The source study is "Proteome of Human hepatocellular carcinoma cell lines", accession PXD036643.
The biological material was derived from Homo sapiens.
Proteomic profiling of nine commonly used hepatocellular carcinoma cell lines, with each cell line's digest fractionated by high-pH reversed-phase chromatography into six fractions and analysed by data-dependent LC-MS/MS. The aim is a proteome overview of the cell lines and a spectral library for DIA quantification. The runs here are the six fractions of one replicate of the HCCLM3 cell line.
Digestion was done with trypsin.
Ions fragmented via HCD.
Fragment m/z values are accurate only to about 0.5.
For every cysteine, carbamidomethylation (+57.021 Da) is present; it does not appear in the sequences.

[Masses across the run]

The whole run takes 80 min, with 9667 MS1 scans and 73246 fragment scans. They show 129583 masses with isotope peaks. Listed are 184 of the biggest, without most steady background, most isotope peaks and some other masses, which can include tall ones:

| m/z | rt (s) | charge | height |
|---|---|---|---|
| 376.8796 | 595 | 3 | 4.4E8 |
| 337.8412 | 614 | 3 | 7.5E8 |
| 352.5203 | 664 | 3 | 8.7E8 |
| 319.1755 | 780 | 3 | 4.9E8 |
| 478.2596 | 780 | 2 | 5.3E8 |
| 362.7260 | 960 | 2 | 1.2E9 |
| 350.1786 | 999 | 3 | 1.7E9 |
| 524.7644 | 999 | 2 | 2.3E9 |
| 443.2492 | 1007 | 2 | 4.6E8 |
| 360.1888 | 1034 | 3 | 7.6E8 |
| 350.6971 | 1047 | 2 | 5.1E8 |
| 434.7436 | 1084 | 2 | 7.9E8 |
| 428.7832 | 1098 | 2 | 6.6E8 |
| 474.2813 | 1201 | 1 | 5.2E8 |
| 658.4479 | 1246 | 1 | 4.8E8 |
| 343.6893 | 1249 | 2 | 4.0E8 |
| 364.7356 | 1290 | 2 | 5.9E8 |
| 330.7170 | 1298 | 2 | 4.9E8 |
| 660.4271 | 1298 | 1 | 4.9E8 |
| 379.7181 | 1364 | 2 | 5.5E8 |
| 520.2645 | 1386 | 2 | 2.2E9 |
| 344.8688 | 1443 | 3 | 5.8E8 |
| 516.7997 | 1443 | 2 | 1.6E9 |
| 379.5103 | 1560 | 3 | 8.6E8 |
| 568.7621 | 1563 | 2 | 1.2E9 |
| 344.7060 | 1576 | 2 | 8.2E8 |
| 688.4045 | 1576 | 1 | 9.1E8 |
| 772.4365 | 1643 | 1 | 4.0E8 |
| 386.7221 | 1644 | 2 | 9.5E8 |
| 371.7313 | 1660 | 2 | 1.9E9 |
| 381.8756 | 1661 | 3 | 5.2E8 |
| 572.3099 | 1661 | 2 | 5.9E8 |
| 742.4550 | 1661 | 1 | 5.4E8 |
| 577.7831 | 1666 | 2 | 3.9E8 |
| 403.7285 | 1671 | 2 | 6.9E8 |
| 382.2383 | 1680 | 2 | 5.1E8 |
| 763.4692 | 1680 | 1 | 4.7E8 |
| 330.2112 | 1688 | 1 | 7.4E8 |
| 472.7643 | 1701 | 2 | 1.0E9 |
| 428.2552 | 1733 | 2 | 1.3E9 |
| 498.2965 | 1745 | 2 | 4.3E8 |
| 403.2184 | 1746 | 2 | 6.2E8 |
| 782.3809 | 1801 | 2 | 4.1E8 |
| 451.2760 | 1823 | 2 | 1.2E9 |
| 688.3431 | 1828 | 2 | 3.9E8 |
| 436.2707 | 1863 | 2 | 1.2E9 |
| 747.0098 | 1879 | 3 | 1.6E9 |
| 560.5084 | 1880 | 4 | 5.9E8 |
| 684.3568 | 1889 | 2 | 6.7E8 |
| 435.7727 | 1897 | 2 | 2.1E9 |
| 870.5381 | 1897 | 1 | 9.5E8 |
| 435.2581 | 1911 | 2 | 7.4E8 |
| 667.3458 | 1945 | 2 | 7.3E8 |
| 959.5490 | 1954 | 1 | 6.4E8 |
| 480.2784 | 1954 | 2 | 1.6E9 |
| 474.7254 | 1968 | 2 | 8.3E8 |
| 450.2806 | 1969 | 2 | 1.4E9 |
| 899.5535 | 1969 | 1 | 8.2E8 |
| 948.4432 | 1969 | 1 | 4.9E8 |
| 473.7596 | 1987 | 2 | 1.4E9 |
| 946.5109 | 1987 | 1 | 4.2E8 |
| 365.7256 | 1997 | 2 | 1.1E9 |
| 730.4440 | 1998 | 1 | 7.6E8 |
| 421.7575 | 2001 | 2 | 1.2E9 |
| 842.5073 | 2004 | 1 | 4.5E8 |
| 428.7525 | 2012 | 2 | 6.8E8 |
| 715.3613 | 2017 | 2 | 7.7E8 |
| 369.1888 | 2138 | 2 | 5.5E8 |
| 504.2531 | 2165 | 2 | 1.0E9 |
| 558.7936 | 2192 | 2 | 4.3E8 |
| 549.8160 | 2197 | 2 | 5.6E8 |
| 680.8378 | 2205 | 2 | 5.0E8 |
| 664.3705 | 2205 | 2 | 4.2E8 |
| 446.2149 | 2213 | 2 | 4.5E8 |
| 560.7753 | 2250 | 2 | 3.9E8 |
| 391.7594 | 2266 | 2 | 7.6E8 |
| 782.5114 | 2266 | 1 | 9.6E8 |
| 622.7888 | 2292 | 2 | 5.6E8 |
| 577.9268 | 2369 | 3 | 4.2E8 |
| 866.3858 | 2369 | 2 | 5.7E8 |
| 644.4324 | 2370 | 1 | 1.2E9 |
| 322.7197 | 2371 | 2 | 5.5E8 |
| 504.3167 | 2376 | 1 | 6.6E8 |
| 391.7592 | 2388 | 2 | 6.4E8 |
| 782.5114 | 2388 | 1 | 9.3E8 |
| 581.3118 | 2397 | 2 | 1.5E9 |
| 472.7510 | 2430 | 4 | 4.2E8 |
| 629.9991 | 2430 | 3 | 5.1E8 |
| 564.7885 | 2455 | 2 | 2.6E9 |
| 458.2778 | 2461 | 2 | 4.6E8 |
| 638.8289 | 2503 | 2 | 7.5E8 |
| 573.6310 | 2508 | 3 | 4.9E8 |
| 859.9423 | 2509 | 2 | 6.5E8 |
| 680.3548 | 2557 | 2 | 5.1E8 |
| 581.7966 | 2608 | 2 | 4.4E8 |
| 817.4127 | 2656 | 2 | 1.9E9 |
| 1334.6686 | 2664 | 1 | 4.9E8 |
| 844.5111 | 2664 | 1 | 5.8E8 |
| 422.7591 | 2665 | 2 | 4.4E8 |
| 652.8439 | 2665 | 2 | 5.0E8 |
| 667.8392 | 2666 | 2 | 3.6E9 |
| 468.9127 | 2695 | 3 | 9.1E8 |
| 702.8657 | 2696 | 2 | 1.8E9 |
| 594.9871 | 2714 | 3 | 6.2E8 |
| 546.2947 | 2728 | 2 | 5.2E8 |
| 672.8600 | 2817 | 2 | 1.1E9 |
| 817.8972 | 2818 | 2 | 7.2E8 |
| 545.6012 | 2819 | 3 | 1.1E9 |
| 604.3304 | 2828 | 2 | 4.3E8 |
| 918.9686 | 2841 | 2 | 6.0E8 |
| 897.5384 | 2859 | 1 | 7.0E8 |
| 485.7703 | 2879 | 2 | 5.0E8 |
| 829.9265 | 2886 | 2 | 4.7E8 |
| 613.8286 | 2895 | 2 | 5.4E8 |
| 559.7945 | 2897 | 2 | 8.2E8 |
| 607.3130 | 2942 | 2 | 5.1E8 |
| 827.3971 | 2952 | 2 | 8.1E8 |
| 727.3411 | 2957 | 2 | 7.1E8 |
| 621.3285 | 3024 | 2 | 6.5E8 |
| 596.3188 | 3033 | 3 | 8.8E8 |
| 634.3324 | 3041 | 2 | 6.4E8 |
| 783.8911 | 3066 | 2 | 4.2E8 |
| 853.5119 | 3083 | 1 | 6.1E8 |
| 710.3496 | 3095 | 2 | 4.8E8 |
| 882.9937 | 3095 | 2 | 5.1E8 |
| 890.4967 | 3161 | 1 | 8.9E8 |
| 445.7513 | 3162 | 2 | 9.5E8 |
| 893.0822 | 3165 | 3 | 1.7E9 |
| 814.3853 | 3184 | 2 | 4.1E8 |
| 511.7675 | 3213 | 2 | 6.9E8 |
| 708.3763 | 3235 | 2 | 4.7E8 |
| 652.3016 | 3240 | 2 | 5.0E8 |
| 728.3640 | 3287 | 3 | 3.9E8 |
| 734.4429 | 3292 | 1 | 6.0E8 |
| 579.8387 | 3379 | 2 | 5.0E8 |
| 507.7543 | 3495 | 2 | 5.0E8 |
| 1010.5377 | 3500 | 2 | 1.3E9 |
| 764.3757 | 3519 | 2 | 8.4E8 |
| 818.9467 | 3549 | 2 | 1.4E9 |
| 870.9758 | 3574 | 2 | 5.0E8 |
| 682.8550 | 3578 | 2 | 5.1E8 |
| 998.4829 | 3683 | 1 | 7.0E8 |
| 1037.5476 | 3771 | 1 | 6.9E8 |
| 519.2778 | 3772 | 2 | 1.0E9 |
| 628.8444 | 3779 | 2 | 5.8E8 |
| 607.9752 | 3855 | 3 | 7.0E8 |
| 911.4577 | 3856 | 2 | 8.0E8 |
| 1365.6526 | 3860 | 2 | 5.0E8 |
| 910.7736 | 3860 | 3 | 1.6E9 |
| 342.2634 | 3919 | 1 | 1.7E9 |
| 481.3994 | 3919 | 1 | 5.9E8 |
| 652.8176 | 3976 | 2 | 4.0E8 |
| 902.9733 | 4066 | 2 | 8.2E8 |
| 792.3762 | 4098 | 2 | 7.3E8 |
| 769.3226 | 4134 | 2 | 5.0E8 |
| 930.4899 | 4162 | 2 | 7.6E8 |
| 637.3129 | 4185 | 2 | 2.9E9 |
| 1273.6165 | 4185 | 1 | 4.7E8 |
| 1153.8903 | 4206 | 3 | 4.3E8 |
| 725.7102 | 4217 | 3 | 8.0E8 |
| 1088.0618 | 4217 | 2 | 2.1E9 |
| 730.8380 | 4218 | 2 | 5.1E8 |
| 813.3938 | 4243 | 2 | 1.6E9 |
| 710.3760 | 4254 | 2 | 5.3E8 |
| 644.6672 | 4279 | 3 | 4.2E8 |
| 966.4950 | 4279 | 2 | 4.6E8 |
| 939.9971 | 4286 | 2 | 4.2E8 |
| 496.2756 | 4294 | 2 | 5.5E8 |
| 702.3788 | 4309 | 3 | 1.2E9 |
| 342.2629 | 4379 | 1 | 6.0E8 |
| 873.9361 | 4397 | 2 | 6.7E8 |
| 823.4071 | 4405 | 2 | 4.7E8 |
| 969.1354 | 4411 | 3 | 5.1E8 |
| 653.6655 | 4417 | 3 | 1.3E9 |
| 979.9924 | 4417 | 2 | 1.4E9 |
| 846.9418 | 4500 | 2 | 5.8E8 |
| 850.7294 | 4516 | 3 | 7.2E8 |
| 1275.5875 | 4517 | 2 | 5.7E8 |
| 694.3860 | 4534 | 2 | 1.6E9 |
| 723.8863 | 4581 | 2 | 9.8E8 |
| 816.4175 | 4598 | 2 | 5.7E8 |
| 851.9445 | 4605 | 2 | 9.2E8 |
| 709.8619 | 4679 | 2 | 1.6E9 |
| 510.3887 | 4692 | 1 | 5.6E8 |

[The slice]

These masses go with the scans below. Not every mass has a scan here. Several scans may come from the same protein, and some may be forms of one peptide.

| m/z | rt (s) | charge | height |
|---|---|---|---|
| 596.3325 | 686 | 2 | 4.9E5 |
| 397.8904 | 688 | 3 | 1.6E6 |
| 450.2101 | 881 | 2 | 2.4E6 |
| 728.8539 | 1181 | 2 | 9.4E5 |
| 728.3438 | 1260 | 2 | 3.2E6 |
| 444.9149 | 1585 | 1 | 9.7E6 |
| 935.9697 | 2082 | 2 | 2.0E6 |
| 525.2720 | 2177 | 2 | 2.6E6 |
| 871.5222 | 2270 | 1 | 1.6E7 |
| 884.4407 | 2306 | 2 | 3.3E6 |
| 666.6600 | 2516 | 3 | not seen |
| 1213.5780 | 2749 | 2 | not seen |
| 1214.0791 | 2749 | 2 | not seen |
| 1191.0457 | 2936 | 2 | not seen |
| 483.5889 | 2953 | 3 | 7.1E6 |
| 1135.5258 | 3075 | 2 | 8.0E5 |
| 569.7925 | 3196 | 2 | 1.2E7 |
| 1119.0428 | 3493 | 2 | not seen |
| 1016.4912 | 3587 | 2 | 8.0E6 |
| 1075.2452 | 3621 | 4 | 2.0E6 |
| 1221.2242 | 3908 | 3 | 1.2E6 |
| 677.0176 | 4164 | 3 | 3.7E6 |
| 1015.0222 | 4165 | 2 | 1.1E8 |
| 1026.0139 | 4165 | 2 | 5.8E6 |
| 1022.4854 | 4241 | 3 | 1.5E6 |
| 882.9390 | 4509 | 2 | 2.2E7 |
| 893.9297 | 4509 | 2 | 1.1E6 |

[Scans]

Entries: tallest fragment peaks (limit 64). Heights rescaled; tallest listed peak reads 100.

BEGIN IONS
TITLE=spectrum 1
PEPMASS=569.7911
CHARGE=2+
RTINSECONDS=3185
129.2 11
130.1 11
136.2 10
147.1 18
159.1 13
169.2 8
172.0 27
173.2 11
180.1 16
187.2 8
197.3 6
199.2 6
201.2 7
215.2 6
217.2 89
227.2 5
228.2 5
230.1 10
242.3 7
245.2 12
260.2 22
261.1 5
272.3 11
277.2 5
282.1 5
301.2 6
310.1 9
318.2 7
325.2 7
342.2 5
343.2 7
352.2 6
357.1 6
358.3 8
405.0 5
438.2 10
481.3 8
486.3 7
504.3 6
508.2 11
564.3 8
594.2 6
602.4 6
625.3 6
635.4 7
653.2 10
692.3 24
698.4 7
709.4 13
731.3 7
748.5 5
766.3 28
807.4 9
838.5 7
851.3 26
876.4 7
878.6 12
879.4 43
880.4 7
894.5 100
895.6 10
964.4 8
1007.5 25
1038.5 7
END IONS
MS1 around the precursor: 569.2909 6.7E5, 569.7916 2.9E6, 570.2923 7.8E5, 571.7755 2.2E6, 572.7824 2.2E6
Assignment: MISDAIPELK plus a sodium ion in place of a proton (+21.982 Da), site not determined
Confidence in the match: 90%
From: Malate dehydrogenase, mitochondrial (MDH2, P40926)
Ions assigned: y_1-H2O (129.2) | y_1-NH3 (130.1) | y_1 (147.1) | a_2 (217.2) | b_2-H2O (227.2) | b_2 (245.2) | y_2 (260.2) | y_9++ (504.3) | y_4 (508.2) | y_6 (692.3) | y_7 (807.4) | a_8 (851.3) | y_8-H2O (876.4) | b_8 (879.4) | b_8 M+1 (880.4) | y_8 (894.5) | y_8 M+1 (895.6) | a_9 (964.4) | y_9 (1007.5)

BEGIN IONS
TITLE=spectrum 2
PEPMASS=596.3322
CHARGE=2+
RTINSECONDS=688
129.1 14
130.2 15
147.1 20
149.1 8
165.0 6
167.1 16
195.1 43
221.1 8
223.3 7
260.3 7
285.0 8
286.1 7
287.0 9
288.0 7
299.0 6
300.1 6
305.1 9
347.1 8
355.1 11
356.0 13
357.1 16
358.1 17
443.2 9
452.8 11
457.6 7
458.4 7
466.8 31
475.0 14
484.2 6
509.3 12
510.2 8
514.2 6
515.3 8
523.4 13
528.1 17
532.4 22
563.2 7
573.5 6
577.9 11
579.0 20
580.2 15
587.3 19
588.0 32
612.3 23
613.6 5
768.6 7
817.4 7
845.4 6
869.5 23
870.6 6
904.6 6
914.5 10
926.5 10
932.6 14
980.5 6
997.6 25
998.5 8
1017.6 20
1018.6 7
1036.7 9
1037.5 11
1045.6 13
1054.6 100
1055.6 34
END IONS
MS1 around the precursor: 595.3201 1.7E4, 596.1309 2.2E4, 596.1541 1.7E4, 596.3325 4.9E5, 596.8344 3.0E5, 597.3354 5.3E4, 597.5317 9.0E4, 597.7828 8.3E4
Assignment: HGQTRPPASLK
Confidence in the match: 99%
From: Protein ECT2 (ECT2, Q9H8V3)
Ions assigned: y_1-H2O (129.1) | y_1 (147.1) | a_2 (167.1) | b_2 (195.1) | y_2 (260.3) | b_3-H2O (305.1) | y_3 (347.1) | b_9++ (466.8) | y_5 (515.3) | b_10++ (523.4) | y_10++ (528.1) | b_5-NH3 (563.2) | b_5 (580.2) | parent-H2O++ (587.3) | y_6 (612.3) | y_7 (768.6) | a_8 (817.4) | b_8 (845.4) | y_8 (869.5) | y_8 M+1 (870.6) | b_9-H2O (914.5) | b_9 (932.6) | y_9-NH3 (980.5) | y_9 (997.6) | y_9 M+1 (998.5) | a_10 (1017.6) | y_10-NH3 (1037.5) | b_10 (1045.6) | y_10 (1054.6) | y_10 M+1 (1055.6)

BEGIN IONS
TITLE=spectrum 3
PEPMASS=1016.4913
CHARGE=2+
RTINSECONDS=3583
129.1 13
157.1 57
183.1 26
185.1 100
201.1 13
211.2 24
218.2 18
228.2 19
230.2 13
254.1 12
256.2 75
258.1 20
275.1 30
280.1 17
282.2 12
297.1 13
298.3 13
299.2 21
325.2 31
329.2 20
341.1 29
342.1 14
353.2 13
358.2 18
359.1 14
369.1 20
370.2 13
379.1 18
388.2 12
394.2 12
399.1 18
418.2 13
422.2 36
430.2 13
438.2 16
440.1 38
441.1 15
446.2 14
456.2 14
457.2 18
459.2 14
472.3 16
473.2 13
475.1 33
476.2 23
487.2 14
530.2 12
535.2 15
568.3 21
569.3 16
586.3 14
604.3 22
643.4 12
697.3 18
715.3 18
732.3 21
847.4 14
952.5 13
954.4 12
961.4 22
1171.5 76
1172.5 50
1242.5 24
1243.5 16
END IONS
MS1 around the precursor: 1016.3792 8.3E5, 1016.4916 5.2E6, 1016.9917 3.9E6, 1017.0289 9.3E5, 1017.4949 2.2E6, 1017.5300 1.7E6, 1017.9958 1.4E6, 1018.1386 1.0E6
Assignment: ALALNCFAPINDQEGAEAK
Confidence in the match: 99%
From: E3 ubiquitin-protein ligase UHRF1 (UHRF1, Q96T88)
Ions assigned: y_1-H2O (129.1) | a_2 (157.1) | b_2 (185.1) | y_2-NH3 (201.1) | y_2 (218.2) | a_3 (228.2) | b_3 (256.2) | y_3-H2O (329.2) | a_4 (341.1) | b_4 (369.1) | y_4 (418.2) | y_5 (475.1) | y_11++ or y_6-H2O (586.3) | y_6 (604.3) | b_6 (643.4) | y_7-NH3 (715.3) | y_7 (732.3) | y_8 (847.4) | y_9 (961.4) | y_11 (1171.5) | y_11 M+1 (1172.5) | y_12 (1242.5) | y_12 M+1 (1243.5)

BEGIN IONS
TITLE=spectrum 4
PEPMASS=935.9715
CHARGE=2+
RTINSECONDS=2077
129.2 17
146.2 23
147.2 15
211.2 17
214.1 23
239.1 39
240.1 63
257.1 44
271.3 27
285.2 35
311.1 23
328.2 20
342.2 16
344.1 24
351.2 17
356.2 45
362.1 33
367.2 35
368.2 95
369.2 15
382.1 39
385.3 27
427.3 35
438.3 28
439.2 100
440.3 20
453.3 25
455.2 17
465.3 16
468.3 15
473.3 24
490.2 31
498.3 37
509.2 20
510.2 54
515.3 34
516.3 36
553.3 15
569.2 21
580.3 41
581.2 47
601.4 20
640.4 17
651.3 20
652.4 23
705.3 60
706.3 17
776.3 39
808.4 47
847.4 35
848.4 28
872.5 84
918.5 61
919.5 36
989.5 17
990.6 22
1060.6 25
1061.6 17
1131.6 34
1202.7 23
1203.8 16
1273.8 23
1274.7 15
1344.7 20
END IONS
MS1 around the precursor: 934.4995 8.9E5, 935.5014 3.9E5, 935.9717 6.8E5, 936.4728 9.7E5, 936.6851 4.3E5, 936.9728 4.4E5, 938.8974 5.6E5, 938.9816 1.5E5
Assignment: QQQAAAAAAAAAAASQQGSAK
Confidence in the match: 99%
From: F-box-like/WD repeat-containing protein TBL1XR1 (TBL1XR1, Q9BZK7)
Ions assigned: b_2-H2O (239.1) | b_2-NH3 (240.1) | b_2 (257.1) | y_4-H2O (344.1) | y_4 (362.1) | b_3-H2O (367.2) | b_3-NH3 (368.2) | b_3-NH3 M+1 (369.2) | b_3 (385.3) | b_4-H2O (438.3) | b_4-NH3 (439.2) | b_4-NH3 M+1 (440.3) | y_5-NH3 (473.3) | y_5 (490.2) | b_5-H2O (509.2) | b_5-NH3 (510.2) | b_6-H2O (580.3) | b_6-NH3 (581.2) | b_7-H2O (651.3) | b_7-NH3 (652.4) | y_7 (705.3) | y_7 M+1 (706.3) | y_8 (776.3) | y_19++ (808.4) | y_9 (847.4) | y_10 (918.5) | y_10 M+1 (919.5) | y_11 (989.5) | y_12 (1060.6) | y_12 M+1 (1061.6) | y_13 (1131.6) | y_14 (1202.7) | y_14 M+1 (1203.8) | y_15 (1273.8) | y_15 M+1 (1274.7) | y_16 (1344.7)

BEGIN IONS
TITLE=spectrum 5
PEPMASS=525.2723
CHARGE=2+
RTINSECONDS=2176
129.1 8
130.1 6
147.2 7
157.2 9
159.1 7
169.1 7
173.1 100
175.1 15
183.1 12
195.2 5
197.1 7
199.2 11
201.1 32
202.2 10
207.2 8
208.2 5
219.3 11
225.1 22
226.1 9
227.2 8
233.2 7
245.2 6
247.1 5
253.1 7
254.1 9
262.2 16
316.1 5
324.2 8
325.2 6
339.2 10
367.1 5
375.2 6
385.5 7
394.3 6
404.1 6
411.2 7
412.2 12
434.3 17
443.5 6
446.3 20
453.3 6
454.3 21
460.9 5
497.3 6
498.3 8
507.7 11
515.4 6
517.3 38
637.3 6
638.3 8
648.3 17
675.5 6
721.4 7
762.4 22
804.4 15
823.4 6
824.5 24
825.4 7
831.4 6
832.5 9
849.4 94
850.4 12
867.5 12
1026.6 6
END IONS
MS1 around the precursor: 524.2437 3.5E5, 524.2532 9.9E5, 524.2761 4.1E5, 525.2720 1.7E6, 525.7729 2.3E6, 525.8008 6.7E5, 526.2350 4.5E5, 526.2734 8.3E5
Assignment: SISNMAALSR
Confidence in the match: 99%
From: Anaphase-promoting complex subunit 1 (ANAPC1, Q9H1A4)
Ions assigned: y_1-H2O (157.2) | a_2 (173.1) | y_1 (175.1) | b_2-H2O (183.1) | b_2 (201.1) | y_2-NH3 (245.2) | y_2 (262.2) | y_3 (375.2) | y_4 (446.3) | b_5-H2O (515.4) | y_5 (517.3) | y_6 (648.3) | y_7 (762.4) | y_8-H2O (831.4) | y_8-NH3 (832.5) | y_8 (849.4) | y_8 M+1 (850.4)

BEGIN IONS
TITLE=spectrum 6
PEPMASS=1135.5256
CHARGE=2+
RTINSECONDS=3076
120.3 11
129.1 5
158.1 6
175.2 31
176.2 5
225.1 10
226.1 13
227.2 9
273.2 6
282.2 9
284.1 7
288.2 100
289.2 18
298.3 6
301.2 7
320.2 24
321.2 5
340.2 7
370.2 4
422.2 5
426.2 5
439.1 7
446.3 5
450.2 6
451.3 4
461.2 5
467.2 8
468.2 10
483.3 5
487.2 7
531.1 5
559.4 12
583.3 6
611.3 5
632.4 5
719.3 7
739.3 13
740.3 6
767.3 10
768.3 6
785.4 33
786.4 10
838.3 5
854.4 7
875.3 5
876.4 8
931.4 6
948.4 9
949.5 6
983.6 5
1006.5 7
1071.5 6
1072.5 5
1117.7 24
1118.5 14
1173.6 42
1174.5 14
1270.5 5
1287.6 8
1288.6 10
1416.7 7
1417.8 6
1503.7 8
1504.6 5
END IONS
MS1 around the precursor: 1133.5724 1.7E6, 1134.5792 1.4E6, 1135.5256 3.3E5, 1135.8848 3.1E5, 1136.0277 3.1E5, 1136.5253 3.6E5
Assignment: GDFFYHSENPKYPEVGDLR
Confidence in the match: 99%
From: Transmembrane protein 43 (TMEM43, Q9BTV4)
Ions assigned: immonium F (120.3) | y_1-NH3 (158.1) | y_1 (175.2) | y_2 (288.2) | b_3 (320.2) | a_4 (439.1) | b_4-NH3 (450.2) | b_4 (467.2) | y_5 (559.4) | a_6 (739.3) | b_6 (767.3) | b_6 M+1 (768.3) | y_7 (785.4) | y_7 M+1 (786.4) | b_7 (854.4) | y_8-NH3 (931.4) | y_8 (948.4) | y_8 M+1 (949.5) | y_10 (1173.6) | y_10 M+1 (1174.5) | y_11 (1287.6) | y_12 (1416.7) | y_12 M+1 (1417.8) | y_13 (1503.7) | y_13 M+1 (1504.6)

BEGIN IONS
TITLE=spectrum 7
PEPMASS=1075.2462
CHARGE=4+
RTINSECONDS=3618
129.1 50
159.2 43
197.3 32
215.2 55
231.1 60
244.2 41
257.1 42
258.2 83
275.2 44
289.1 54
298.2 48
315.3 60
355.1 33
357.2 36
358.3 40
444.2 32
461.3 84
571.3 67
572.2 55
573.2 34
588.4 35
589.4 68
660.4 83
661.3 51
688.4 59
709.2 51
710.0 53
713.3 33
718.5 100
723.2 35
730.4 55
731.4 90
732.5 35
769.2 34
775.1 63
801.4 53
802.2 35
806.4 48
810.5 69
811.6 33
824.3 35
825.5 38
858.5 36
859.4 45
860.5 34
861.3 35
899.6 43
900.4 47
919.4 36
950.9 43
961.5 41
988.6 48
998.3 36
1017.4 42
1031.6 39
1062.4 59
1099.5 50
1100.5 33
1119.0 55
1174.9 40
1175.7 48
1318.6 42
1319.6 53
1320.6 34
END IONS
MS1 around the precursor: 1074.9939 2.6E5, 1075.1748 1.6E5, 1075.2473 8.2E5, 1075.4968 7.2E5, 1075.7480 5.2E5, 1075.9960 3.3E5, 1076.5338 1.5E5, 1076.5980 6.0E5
Assignment: ELQSQHTHCAQDLAMKDELLCQLTQSNEEQAAQWQK isolated at M+1
Confidence in the match: 98%
From: Sperm-associated antigen 5 (SPAG5, Q96R06)
Ions assigned: immonium W (159.2) | a_2 (215.2) | y_2 (275.2) | y_3 (461.3) | y_4-H2O (571.3) | y_4 (589.4) | y_5 (660.4) | b_12++ (718.5) | y_6 (731.4) | y_6 M+1 (732.5) | b_14++ (810.5) | b_7 (824.3) | y_7 (859.4) | b_8 (961.5) | y_8 (988.6) | b_18++ (1062.4) | b_19++ (1119.0) | y_11 (1318.6)

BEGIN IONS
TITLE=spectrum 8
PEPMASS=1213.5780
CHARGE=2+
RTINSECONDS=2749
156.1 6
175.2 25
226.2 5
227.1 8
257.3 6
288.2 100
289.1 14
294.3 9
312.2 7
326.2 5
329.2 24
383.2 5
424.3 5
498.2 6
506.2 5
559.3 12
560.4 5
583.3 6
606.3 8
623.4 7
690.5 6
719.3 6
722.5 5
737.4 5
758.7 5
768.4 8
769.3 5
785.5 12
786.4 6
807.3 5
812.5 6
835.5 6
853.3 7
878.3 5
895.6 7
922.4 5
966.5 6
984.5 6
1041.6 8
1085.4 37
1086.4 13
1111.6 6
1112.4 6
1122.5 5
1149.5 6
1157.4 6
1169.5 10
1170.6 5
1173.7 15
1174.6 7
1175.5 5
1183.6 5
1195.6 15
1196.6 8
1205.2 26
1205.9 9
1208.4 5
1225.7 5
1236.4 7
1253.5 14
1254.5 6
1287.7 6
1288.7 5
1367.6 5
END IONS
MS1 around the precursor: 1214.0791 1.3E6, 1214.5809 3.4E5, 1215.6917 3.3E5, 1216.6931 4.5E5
Against scan 6, this peptide measures about 156.10 Da heavier. Shared peaks include that scan's y_1, y_2, y_5, y_7, y_10 and y_11. Shifted by that mass: scan 6's b_4 to 623.4 (b_5 here).
Assignment: RGDFFYHSENPKYPEVGDLR
Confidence in the match: 90%
From: Transmembrane protein 43 (TMEM43, Q9BTV4)
Ions assigned: y_1 (175.2) | y_2 (288.2) | b_3-NH3 (312.2) | b_3 (329.2) | y_5 (559.3) | y_5 M+1 (560.4) | b_5-NH3 (606.3) | b_5 (623.4) | y_7 (785.5) | b_6 (786.4) | a_7 (895.6) | a_9 (1111.6) | b_9-NH3 (1122.5) | y_10 (1173.7) | y_10 M+1 (1174.6) | a_10 (1225.7) | b_10 (1253.5) | b_10 M+1 (1254.5) | y_11 (1287.7) | y_11 M+1 (1288.7)

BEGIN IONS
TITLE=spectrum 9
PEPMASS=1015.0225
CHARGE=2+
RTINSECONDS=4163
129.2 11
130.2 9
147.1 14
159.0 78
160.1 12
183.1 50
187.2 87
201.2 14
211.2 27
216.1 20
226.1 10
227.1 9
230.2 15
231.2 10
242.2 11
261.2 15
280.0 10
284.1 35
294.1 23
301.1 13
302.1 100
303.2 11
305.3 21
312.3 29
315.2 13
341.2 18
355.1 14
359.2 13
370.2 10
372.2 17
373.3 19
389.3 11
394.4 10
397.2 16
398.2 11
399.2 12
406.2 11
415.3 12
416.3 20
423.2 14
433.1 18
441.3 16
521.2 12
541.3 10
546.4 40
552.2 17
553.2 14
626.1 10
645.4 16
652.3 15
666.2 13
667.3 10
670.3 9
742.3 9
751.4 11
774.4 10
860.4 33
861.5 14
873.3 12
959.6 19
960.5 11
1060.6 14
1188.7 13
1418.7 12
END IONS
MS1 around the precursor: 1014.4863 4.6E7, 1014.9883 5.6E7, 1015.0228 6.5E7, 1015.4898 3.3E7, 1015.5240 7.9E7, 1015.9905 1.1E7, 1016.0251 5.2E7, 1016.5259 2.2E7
Assignment: GEDVPLTEQTVSQVLQSAK
Confidence in the match: 99%
From: Coatomer subunit zeta-1 (COPZ1, P61923)
Ions assigned: y_1-H2O (129.2) | y_1 (147.1) | a_2 (159.0) | b_2 (187.2) | y_2-NH3 (201.2) | b_3-H2O (284.1) | b_3 (302.1) | y_3 (305.3) | a_4 (373.3) | y_4-H2O (415.3) | y_4-NH3 (416.3) | y_5 (546.4) | y_6 (645.4) | y_8 (860.4) | y_8 M+1 (861.5) | y_9 (959.6) | y_9 M+1 (960.5) | y_10 (1060.6) | y_11 (1188.7) | y_13 (1418.7)

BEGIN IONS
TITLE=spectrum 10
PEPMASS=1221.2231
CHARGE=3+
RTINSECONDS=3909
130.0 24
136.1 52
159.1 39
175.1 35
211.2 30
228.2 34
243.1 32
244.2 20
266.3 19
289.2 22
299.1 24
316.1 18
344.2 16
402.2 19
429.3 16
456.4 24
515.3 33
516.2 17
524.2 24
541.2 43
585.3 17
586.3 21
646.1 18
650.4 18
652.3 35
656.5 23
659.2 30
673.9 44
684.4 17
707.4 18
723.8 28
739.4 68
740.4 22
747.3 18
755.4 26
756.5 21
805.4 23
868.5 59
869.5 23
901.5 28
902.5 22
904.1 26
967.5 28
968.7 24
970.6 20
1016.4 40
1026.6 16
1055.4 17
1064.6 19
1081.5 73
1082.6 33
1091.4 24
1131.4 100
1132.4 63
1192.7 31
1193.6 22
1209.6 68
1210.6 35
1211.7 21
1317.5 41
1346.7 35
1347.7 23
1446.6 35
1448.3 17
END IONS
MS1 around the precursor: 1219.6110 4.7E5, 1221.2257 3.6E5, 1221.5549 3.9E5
Assignment: ARPSETGSDDDWEYLLNSDYHQNVESHLLNR isolated at M+1
Confidence in the match: 99%
From: Anaphase-promoting complex subunit 1 (ANAPC1, Q9H1A4)
Ions assigned: immonium Y (136.1) | immonium W (159.1) | y_1 (175.1) | b_2-NH3 (211.2) | b_2 (228.2) | y_2 (289.2) | y_3 (402.2) | y_4 (515.3) | b_5-NH3 (524.2) | b_5 (541.2) | y_5 (652.3) | b_12++ (659.2) | y_11++ (673.9) | b_13++ (723.8) | y_6 (739.4) | y_6 M+1 (740.4) | y_12++ (755.4) | b_14++ (805.4) | y_7 (868.5) | y_7 M+1 (869.5) | b_9 (901.5) | y_8 (967.5) | b_10 (1016.4) | y_17++ (1026.6) | y_9-NH3 (1064.6) | y_9 (1081.5) | y_9 M+1 (1082.6) | b_11 (1131.4) | b_11 M+1 (1132.4) | y_10 (1209.6) | y_10 M+1 (1210.6) | b_12 (1317.5) | y_11 (1346.7) | b_13 (1446.6)

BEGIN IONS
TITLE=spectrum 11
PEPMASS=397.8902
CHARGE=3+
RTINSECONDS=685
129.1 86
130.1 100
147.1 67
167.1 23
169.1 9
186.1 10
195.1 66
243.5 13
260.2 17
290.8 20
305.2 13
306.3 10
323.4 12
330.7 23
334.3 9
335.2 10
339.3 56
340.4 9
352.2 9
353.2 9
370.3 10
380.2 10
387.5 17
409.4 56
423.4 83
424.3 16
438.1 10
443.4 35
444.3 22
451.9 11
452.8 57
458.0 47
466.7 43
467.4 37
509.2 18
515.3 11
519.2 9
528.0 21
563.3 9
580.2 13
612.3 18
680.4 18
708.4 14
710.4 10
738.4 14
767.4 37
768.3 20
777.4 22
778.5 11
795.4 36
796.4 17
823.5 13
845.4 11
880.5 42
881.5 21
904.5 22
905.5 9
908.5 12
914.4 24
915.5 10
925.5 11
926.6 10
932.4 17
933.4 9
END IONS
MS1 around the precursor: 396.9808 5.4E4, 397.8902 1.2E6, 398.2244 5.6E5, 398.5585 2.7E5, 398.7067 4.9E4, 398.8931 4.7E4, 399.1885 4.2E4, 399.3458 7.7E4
The same neutral mass as scan 2, in a different charge state and at about the same time. Shared peaks include that scan's b_8, b_9, b_9++, y_1, y_2, y_5, y_6 and y_10++.
Assignment: HGQTRPPASLK
Confidence in the match: 99%
From: Protein ECT2 (ECT2, Q9H8V3)
Ions assigned: y_1-H2O (129.1) | y_1 (147.1) | a_2 (167.1) | b_2 (195.1) | y_2 (260.2) | b_5++ or y_8+++ (290.8) | b_6++ (339.3) | b_8++ (423.4) | b_9++ (466.7) | y_5 (515.3) | y_10++ (528.0) | b_5 (580.2) | y_6 (612.3) | b_8 (845.4) | b_9 (932.4) | b_9 M+1 (933.4)

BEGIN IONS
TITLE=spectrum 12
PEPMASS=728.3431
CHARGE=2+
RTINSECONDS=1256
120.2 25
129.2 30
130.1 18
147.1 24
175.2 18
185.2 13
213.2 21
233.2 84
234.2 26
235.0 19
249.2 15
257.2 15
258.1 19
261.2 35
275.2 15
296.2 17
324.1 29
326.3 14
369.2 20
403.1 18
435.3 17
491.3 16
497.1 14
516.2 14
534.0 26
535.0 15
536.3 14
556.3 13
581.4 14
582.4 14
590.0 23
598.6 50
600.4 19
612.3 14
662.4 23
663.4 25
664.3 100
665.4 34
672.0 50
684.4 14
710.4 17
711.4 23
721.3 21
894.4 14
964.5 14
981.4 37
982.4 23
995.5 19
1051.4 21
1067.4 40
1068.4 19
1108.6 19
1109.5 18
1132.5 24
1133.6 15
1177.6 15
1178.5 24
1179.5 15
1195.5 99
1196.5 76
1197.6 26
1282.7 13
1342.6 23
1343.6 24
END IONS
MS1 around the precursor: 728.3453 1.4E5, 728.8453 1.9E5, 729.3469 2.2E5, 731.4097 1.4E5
Assignment: IFSGSSHQDLSQK plus a sodium ion in place of a proton (+21.982 Da), site not determined
Confidence in the match: 90%
From: Ribose-phosphate pyrophosphokinase 1 (PRPS1, P60891) (or a close relative)
Ions assigned: immonium F (120.2) | y_1-H2O (129.2) | y_1 (147.1) | a_2 (233.2) | y_2-H2O (257.2) | y_2-NH3 (258.1) | b_2 (261.2) | y_2 (275.2) | b_9++ (491.3) | y_11++ (598.6) | y_5 (612.3) | y_12++ (672.0) | y_8 (964.5) | b_9 (981.4) | b_9 M+1 (982.4) | y_9 (1051.4) | y_10 (1108.6) | y_11-NH3 (1178.5) | y_11-NH3 M+1 (1179.5) | y_11 (1195.5) | y_11 M+1 (1196.5) | y_12 (1342.6)

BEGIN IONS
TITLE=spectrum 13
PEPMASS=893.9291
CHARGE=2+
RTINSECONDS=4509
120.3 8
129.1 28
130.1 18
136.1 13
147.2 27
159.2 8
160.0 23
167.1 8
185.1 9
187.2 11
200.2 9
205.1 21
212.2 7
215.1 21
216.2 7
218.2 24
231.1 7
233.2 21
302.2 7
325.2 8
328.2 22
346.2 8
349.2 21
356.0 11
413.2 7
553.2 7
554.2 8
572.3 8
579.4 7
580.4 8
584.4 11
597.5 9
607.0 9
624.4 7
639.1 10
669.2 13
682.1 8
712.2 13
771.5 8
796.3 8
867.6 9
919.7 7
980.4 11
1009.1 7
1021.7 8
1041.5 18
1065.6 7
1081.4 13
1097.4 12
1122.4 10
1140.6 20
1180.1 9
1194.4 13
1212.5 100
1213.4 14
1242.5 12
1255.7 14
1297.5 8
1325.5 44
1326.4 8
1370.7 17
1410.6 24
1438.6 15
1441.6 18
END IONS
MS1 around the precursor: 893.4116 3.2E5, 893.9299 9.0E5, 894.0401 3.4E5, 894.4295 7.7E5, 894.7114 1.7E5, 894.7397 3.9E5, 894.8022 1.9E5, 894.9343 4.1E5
Assignment: MTLADDVTLDDLIMAK, carrying a sodium ion in place of a proton (+21.982 Da) at an undetermined site
Confidence in the match: 90%
From: 26S proteasome regulatory subunit 4 (PSMC1, P62191)
Ions assigned: y_1-H2O (129.1) | y_1 (147.2) | a_2 (205.1) | b_2-H2O (215.1) | y_2 (218.2) | b_2 (233.2) | b_3-H2O (328.2) | b_3 (346.2) | y_3 (349.2) | y_9 (1041.5) | y_10 (1140.6) | b_11-H2O (1194.4) | b_11 (1212.5) | b_11 M+1 (1213.4) | y_11 (1255.7) | a_12 (1297.5) | b_12 (1325.5) | b_12 M+1 (1326.4) | y_12 (1370.7) | a_13 (1410.6) | b_13 (1438.6) | y_13 (1441.6)

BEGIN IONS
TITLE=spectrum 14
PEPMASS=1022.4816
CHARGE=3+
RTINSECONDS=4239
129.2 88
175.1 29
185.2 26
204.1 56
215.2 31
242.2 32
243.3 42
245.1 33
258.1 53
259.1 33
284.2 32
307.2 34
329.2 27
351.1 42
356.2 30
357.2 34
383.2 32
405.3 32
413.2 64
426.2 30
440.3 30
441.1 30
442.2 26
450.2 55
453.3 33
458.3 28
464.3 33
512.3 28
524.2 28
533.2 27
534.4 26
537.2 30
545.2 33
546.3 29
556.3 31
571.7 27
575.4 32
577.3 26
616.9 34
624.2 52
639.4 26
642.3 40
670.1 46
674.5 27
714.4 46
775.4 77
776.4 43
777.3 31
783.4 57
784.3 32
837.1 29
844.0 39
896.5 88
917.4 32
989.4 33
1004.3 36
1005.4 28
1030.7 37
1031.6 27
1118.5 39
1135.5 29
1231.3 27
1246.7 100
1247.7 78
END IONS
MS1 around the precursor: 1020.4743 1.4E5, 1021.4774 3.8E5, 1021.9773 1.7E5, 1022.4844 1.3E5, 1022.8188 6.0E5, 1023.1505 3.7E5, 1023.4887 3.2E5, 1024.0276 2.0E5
Assignment: KLESSEENLSSEDEELPCFQHLLFGK
Confidence in the match: 99%
From: Breast cancer type 1 susceptibility protein (BRCA1, P38398)
Ions assigned: y_1-H2O (129.2) | y_2 (204.1) | b_2 (242.2) | y_3 (351.1) | b_4-H2O (440.3) | b_4 (458.3) | y_4 (464.3) | b_5 (545.2) | y_5 (577.3) | b_6 (674.5) | y_6 (714.4) | b_8 (917.4) | y_8 (989.4) | y_10 (1246.7) | y_10 M+1 (1247.7)

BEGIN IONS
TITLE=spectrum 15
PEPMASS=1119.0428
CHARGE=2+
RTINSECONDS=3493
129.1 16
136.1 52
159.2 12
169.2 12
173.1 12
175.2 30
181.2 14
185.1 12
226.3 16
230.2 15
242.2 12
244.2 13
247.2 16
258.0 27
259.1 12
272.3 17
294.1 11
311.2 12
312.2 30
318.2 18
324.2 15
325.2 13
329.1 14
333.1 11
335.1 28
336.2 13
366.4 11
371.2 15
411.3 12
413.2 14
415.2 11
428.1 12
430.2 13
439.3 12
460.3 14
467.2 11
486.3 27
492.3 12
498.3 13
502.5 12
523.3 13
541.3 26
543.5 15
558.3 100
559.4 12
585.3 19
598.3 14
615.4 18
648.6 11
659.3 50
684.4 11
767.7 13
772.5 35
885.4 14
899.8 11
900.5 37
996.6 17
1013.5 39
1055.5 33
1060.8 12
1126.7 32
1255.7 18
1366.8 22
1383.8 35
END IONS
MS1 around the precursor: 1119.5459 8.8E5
Assignment: ATYCSVGDQELLQITPQGTR
Confidence in the match: 99%
From: Breast cancer type 1 susceptibility protein (BRCA1, P38398)
Ions assigned: immonium Y (136.1) | b_2 (173.1) | y_1 (175.2) | b_3-H2O (318.2) | y_3 (333.1) | b_3 (336.2) | y_5-NH3 (541.3) | y_5 (558.3) | y_5 M+1 (559.4) | y_6 (659.3) | y_7 (772.5) | y_8 (900.5) | y_9-NH3 (996.6) | y_9 (1013.5) | y_10 (1126.7) | y_11 (1255.7) | y_12-NH3 (1366.8) | y_12 (1383.8)

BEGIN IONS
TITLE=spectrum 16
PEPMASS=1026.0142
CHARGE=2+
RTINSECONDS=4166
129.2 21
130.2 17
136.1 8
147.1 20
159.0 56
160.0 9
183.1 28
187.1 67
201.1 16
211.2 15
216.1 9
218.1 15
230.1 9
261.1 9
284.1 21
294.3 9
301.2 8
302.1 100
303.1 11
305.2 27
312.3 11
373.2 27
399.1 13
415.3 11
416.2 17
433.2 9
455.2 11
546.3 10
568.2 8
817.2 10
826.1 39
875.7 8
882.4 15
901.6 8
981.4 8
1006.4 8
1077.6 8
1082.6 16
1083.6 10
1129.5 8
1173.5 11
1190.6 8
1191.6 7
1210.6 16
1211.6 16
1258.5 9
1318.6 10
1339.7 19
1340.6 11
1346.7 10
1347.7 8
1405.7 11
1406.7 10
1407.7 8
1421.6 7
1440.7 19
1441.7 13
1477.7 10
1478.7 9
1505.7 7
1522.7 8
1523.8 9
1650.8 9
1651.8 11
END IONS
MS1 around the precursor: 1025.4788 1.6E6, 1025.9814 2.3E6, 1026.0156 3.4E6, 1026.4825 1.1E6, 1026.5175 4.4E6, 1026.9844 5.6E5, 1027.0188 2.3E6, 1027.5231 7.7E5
Assignment: none found

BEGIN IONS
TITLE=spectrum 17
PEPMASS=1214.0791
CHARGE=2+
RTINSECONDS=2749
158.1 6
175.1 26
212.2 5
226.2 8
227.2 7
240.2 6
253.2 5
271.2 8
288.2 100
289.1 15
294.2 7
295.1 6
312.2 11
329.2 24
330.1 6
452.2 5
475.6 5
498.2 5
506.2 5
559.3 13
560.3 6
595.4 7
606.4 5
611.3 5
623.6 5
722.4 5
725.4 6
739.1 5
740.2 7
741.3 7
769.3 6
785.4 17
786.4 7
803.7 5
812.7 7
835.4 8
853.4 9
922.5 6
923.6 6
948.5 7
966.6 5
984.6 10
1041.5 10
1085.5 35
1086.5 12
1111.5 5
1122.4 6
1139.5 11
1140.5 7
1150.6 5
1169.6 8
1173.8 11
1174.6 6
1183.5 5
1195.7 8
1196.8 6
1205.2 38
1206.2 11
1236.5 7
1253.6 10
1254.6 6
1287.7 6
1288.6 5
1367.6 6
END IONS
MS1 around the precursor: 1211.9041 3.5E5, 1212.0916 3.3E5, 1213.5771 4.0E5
Assignment: RGDFFYHSENPKYPEVGDLR isolated at M+1
Confidence in the match: 99%
From: Transmembrane protein 43 (TMEM43, Q9BTV4)
Ions assigned: y_1-NH3 (158.1) | y_1 (175.1) | y_2-NH3 (271.2) | y_2 (288.2) | b_3-NH3 (312.2) | b_3 (329.2) | y_5 (559.3) | y_5 M+1 (560.3) | a_5 (595.4) | b_6-NH3 (769.3) | y_7 (785.4) | y_8 (948.5) | a_9 (1111.5) | b_9-NH3 (1122.4) | b_9 (1139.5) | b_9 M+1 (1140.5) | y_10 (1173.8) | y_10 M+1 (1174.6) | b_10-NH3 (1236.5) | b_10 (1253.6) | b_10 M+1 (1254.6) | y_11 (1287.7) | y_11 M+1 (1288.6)

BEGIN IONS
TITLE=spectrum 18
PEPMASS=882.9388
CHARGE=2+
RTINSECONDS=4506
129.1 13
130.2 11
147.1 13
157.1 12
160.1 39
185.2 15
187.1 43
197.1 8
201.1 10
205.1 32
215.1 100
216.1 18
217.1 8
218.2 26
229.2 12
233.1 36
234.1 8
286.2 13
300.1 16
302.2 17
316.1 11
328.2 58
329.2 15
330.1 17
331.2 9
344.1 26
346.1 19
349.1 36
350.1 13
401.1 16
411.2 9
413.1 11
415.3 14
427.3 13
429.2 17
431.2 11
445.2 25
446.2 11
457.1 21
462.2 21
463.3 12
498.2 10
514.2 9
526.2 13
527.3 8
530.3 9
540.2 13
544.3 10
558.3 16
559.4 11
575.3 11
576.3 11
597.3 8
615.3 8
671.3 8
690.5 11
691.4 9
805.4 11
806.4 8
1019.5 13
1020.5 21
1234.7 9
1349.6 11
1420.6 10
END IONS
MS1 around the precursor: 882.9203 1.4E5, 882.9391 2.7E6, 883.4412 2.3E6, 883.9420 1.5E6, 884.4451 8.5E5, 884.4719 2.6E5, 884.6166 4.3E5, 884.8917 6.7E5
Relative to scan 13, this peptide measures about 21.98 Da lighter. The peaks in common include that scan's b_2, b_3, y_1, y_2 and y_3. Shifted by that mass: scan 13's y_9 to 1019.5.
Assignment: MTLADDVTLDDLIMAK
Confidence in the match: 99%
From: 26S proteasome regulatory subunit 4 (PSMC1, P62191)
Ions assigned: y_1-H2O (129.1) | y_1 (147.1) | y_2-NH3 (201.1) | a_2 (205.1) | b_2-H2O (215.1) | y_2 (218.2) | b_2 (233.1) | b_3-H2O (328.2) | b_3 (346.1) | y_3 (349.1) | y_4-NH3 (445.2) | y_4 (462.2) | b_5-H2O (514.2) | y_5-NH3 (558.3) | y_5 (575.3) | y_6 (690.5) | y_7 (805.4) | y_9 (1019.5)

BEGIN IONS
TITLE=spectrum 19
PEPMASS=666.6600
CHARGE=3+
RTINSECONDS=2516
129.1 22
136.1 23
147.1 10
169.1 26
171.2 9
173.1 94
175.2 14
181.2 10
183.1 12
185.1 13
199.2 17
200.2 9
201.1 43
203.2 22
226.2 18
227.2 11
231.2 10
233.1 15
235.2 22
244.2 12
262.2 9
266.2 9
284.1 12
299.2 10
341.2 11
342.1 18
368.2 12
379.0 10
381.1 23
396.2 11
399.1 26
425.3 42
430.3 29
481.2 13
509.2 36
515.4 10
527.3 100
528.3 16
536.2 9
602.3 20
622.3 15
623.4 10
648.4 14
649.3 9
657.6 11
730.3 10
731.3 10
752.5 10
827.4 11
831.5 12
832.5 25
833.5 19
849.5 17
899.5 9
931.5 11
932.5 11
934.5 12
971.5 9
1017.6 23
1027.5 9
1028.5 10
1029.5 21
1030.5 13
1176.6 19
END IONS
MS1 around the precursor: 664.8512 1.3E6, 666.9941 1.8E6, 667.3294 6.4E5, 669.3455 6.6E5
Assignment: SLLSGNHIAYDYHPPADK
Confidence in the match: 90%
From: Histone-lysine N-methyltransferase SETDB1 (SETDB1, Q15047)
Ions assigned: immonium Y (136.1) | y_1 (147.1) | a_2 (173.1) | b_2-H2O (183.1) | b_2 (201.1) | y_2-H2O (244.2) | y_2 (262.2) | y_4 (430.3) | y_5 (527.3) | y_5 M+1 (528.3) | y_7 (827.4) | y_16++ (899.5) | y_10 (1176.6)

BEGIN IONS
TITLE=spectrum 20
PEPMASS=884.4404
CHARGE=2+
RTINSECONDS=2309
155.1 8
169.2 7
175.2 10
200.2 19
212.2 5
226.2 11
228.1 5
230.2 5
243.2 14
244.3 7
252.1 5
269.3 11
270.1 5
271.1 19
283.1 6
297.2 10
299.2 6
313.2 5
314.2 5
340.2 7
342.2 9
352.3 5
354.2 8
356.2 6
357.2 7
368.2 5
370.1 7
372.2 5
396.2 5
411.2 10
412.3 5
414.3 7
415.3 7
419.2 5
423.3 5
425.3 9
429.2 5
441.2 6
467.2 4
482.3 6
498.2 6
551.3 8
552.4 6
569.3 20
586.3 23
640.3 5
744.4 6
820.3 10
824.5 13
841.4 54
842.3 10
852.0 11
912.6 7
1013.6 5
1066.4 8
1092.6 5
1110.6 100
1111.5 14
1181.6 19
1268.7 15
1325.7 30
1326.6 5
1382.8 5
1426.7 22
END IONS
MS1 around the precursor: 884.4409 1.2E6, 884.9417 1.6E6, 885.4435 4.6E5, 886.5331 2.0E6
Assignment: AGAAATGSAPTAPGTPWQR
Confidence in the match: 99%
From: Isoform 2 of Sphingosine kinase 1 (SPHK1, Q9NYA1-2)
Ions assigned: y_1 (175.2) | b_3 (200.2) | a_4 (243.2) | b_4 (271.1) | a_5 (314.2) | b_5 (342.2) | a_6 (415.3) | b_6-H2O (425.3) | b_7-H2O (482.3) | b_8-H2O or y_4-NH3 (569.3) | y_4 (586.3) | b_9-H2O (640.3) | y_6 (744.4) | y_17++ (820.3) | y_7-NH3 (824.5) | y_7 (841.4) | y_7 M+1 (842.3) | y_8 (912.6) | y_9 (1013.6) | y_10-H2O (1092.6) | y_10 (1110.6) | y_10 M+1 (1111.5) | y_11 (1181.6) | y_12 (1268.7) | y_13 (1325.7) | y_13 M+1 (1326.6) | y_14 (1426.7)

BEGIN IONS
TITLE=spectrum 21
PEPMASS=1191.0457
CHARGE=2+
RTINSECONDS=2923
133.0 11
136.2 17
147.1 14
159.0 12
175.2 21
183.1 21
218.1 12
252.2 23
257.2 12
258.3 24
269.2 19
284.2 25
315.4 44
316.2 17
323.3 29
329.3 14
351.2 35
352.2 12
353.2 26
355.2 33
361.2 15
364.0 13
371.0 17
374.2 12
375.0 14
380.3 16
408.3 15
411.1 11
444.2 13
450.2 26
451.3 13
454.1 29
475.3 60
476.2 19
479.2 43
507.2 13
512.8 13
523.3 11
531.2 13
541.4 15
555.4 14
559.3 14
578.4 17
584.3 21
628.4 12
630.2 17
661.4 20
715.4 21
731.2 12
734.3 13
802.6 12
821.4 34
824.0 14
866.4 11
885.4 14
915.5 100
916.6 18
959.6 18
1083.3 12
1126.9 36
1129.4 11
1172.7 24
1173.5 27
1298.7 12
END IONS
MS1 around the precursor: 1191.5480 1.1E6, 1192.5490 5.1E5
Assignment: AGPPGVVACTEGTTYVCSVCPAK
Confidence in the match: 99%
From: Zinc finger and BTB domain-containing protein 20 (ZBTB20, Q9HC78)
Ions assigned: immonium Y (136.2) | y_1 (147.1) | y_2 (218.1) | y_3 (315.4) | b_4 (323.3) | b_5 (380.3) | y_4 (475.3) | y_4 M+1 (476.2) | b_6 (479.2) | b_7 (578.4) | y_6 (661.4) | y_7 (821.4) | y_21++ (1126.9) | b_14 (1298.7)

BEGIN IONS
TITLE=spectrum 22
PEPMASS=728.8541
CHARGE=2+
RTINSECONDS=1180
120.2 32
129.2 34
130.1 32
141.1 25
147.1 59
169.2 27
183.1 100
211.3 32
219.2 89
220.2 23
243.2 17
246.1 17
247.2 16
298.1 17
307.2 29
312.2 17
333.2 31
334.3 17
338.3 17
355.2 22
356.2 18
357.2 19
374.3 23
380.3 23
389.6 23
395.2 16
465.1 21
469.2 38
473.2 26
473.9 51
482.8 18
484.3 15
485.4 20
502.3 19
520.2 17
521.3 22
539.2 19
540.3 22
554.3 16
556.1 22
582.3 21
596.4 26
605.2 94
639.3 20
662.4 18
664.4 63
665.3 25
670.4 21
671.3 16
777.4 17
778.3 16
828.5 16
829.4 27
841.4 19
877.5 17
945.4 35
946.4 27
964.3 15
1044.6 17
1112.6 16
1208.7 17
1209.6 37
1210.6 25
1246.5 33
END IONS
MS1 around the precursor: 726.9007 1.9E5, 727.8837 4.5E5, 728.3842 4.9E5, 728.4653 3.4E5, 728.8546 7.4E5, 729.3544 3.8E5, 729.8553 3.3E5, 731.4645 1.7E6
Assignment: PITTVCQHNVCK
Confidence in the match: 99%
From: E3 ubiquitin-protein ligase UHRF1 (UHRF1, Q96T88)
Ions assigned: y_1-H2O (129.2) | y_1 (147.1) | a_2 (183.1) | b_2 (211.3) | y_2 (307.2) | b_3 (312.2) | b_4-H2O (395.2) | b_8++ (469.2) | y_7++ (473.2) | a_5 (484.3) | y_4-H2O (502.3) | y_4 (520.2) | y_5-H2O (639.3) | y_7 (945.4) | y_8 (1044.6) | y_10 (1246.5)

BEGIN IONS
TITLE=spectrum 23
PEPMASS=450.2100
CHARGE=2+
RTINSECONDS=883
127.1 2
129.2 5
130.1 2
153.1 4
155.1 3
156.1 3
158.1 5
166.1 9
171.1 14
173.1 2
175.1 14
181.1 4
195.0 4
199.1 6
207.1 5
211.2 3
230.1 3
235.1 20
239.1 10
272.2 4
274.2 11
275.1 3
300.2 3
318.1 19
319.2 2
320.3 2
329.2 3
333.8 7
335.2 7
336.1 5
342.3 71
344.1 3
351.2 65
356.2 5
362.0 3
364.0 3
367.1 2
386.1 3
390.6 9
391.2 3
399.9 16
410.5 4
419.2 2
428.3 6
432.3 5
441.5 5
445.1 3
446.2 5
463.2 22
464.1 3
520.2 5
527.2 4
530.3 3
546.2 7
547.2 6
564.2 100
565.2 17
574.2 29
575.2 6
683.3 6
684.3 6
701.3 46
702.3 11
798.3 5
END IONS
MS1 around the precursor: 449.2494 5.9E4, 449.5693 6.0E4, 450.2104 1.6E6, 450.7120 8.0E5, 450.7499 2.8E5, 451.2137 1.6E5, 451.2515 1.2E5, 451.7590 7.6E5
Assignment: TPHTQCR
Confidence in the match: 99%
From: 26S proteasome regulatory subunit 4 (PSMC1, P62191)
Ions assigned: y_1-NH3 (158.1) | a_2 (171.1) | y_1 (175.1) | b_2-H2O (181.1) | b_2 (199.1) | b_3-H2O or y_2-NH3 (318.1) | y_2 (335.2) | y_5-H2O++ (342.3) | y_5++ (351.2) | y_6++ (399.9) | b_4-H2O (419.2) | y_3-NH3 (446.2) | y_3 (463.2) | y_3 M+1 (464.1) | y_4-H2O (546.2) | y_4 (564.2) | y_5-H2O (683.3) | y_5 (701.3) | y_5 M+1 (702.3) | y_6 (798.3)

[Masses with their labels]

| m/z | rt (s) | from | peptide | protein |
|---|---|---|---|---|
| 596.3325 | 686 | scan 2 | HGQTRPPASLK | ECT2 |
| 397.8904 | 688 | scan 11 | HGQTRPPASLK | ECT2 |
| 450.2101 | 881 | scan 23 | TPHTQCR | PSMC1 |
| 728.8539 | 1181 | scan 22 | PITTVCQHNVCK | UHRF1 |
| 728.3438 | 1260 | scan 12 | IFSGSSHQDLSQK with a sodium ion in place of a proton (+21.982 Da) (unlocalised) | PRPS1 (or a close relative) |
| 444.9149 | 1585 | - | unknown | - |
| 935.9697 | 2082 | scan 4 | QQQAAAAAAAAAAASQQGSAK | TBL1XR1 |
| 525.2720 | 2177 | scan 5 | SISNMAALSR | ANAPC1 |
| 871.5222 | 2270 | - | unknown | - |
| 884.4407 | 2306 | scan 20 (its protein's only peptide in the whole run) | AGAAATGSAPTAPGTPWQR | SPHK1 (rests on one peptide) |
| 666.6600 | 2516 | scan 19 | SLLSGNHIAYDYHPPADK | SETDB1 |
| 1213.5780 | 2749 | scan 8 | RGDFFYHSENPKYPEVGDLR | TMEM43 |
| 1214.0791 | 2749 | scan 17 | RGDFFYHSENPKYPEVGDLR isolated at M+1 | TMEM43 |
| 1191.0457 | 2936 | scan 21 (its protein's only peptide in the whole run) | AGPPGVVACTEGTTYVCSVCPAK | ZBTB20 (rests on one peptide) |
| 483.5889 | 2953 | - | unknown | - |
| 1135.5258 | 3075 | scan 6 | GDFFYHSENPKYPEVGDLR | TMEM43 |
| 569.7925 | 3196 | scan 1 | MISDAIPELK plus a sodium ion in place of a proton (+21.982 Da), site not determined | MDH2 |
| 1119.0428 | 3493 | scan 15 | ATYCSVGDQELLQITPQGTR | BRCA1 |
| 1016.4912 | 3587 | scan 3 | ALALNCFAPINDQEGAEAK | UHRF1 |
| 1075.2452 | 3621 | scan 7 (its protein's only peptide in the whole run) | ELQSQHTHCAQDLAMKDELLCQLTQSNEEQAAQWQK isolated at M+1 | SPAG5 (rests on one peptide) |
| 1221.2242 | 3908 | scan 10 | ARPSETGSDDDWEYLLNSDYHQNVESHLLNR isolated at M+1 | ANAPC1 |
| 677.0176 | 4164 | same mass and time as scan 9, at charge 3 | GEDVPLTEQTVSQVLQSAK | COPZ1 |
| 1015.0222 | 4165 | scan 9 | GEDVPLTEQTVSQVLQSAK | COPZ1 |
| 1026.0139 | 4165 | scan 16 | unknown | - |
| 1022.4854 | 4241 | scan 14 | KLESSEENLSSEDEELPCFQHLLFGK | BRCA1 |
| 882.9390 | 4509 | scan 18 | MTLADDVTLDDLIMAK | PSMC1 |
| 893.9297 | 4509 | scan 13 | MTLADDVTLDDLIMAK with a sodium ion in place of a proton (+21.982 Da); the site is not settled | PSMC1 |

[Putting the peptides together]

- Scans 3 and 22: 2 peptides of E3 ubiquitin-protein ligase UHRF1 (UHRF1, Q96T88). These scans cover residues 507-525 and 734-745 of its 793 residues.
- Scans 5 and 10: 2 peptides of Anaphase-promoting complex subunit 1 (ANAPC1, Q9H1A4). These scans cover residues 343-352 and 696-726 of its 1944 residues.
- Scans 6, 8 and 17: 2 peptides of Transmembrane protein 43 (TMEM43, Q9BTV4). These scans cover residues 221-240 of its 400 residues.
- Scans 13, 18 and 23: 2 peptides of 26S proteasome regulatory subunit 4 (PSMC1, P62191). These scans cover residues 53-59 and 372-387 of its 440 residues.
- Scans 14 and 15: 2 peptides of Breast cancer type 1 susceptibility protein (BRCA1, P38398). These scans cover residues 194-213 and 1208-1233 of its 1863 residues.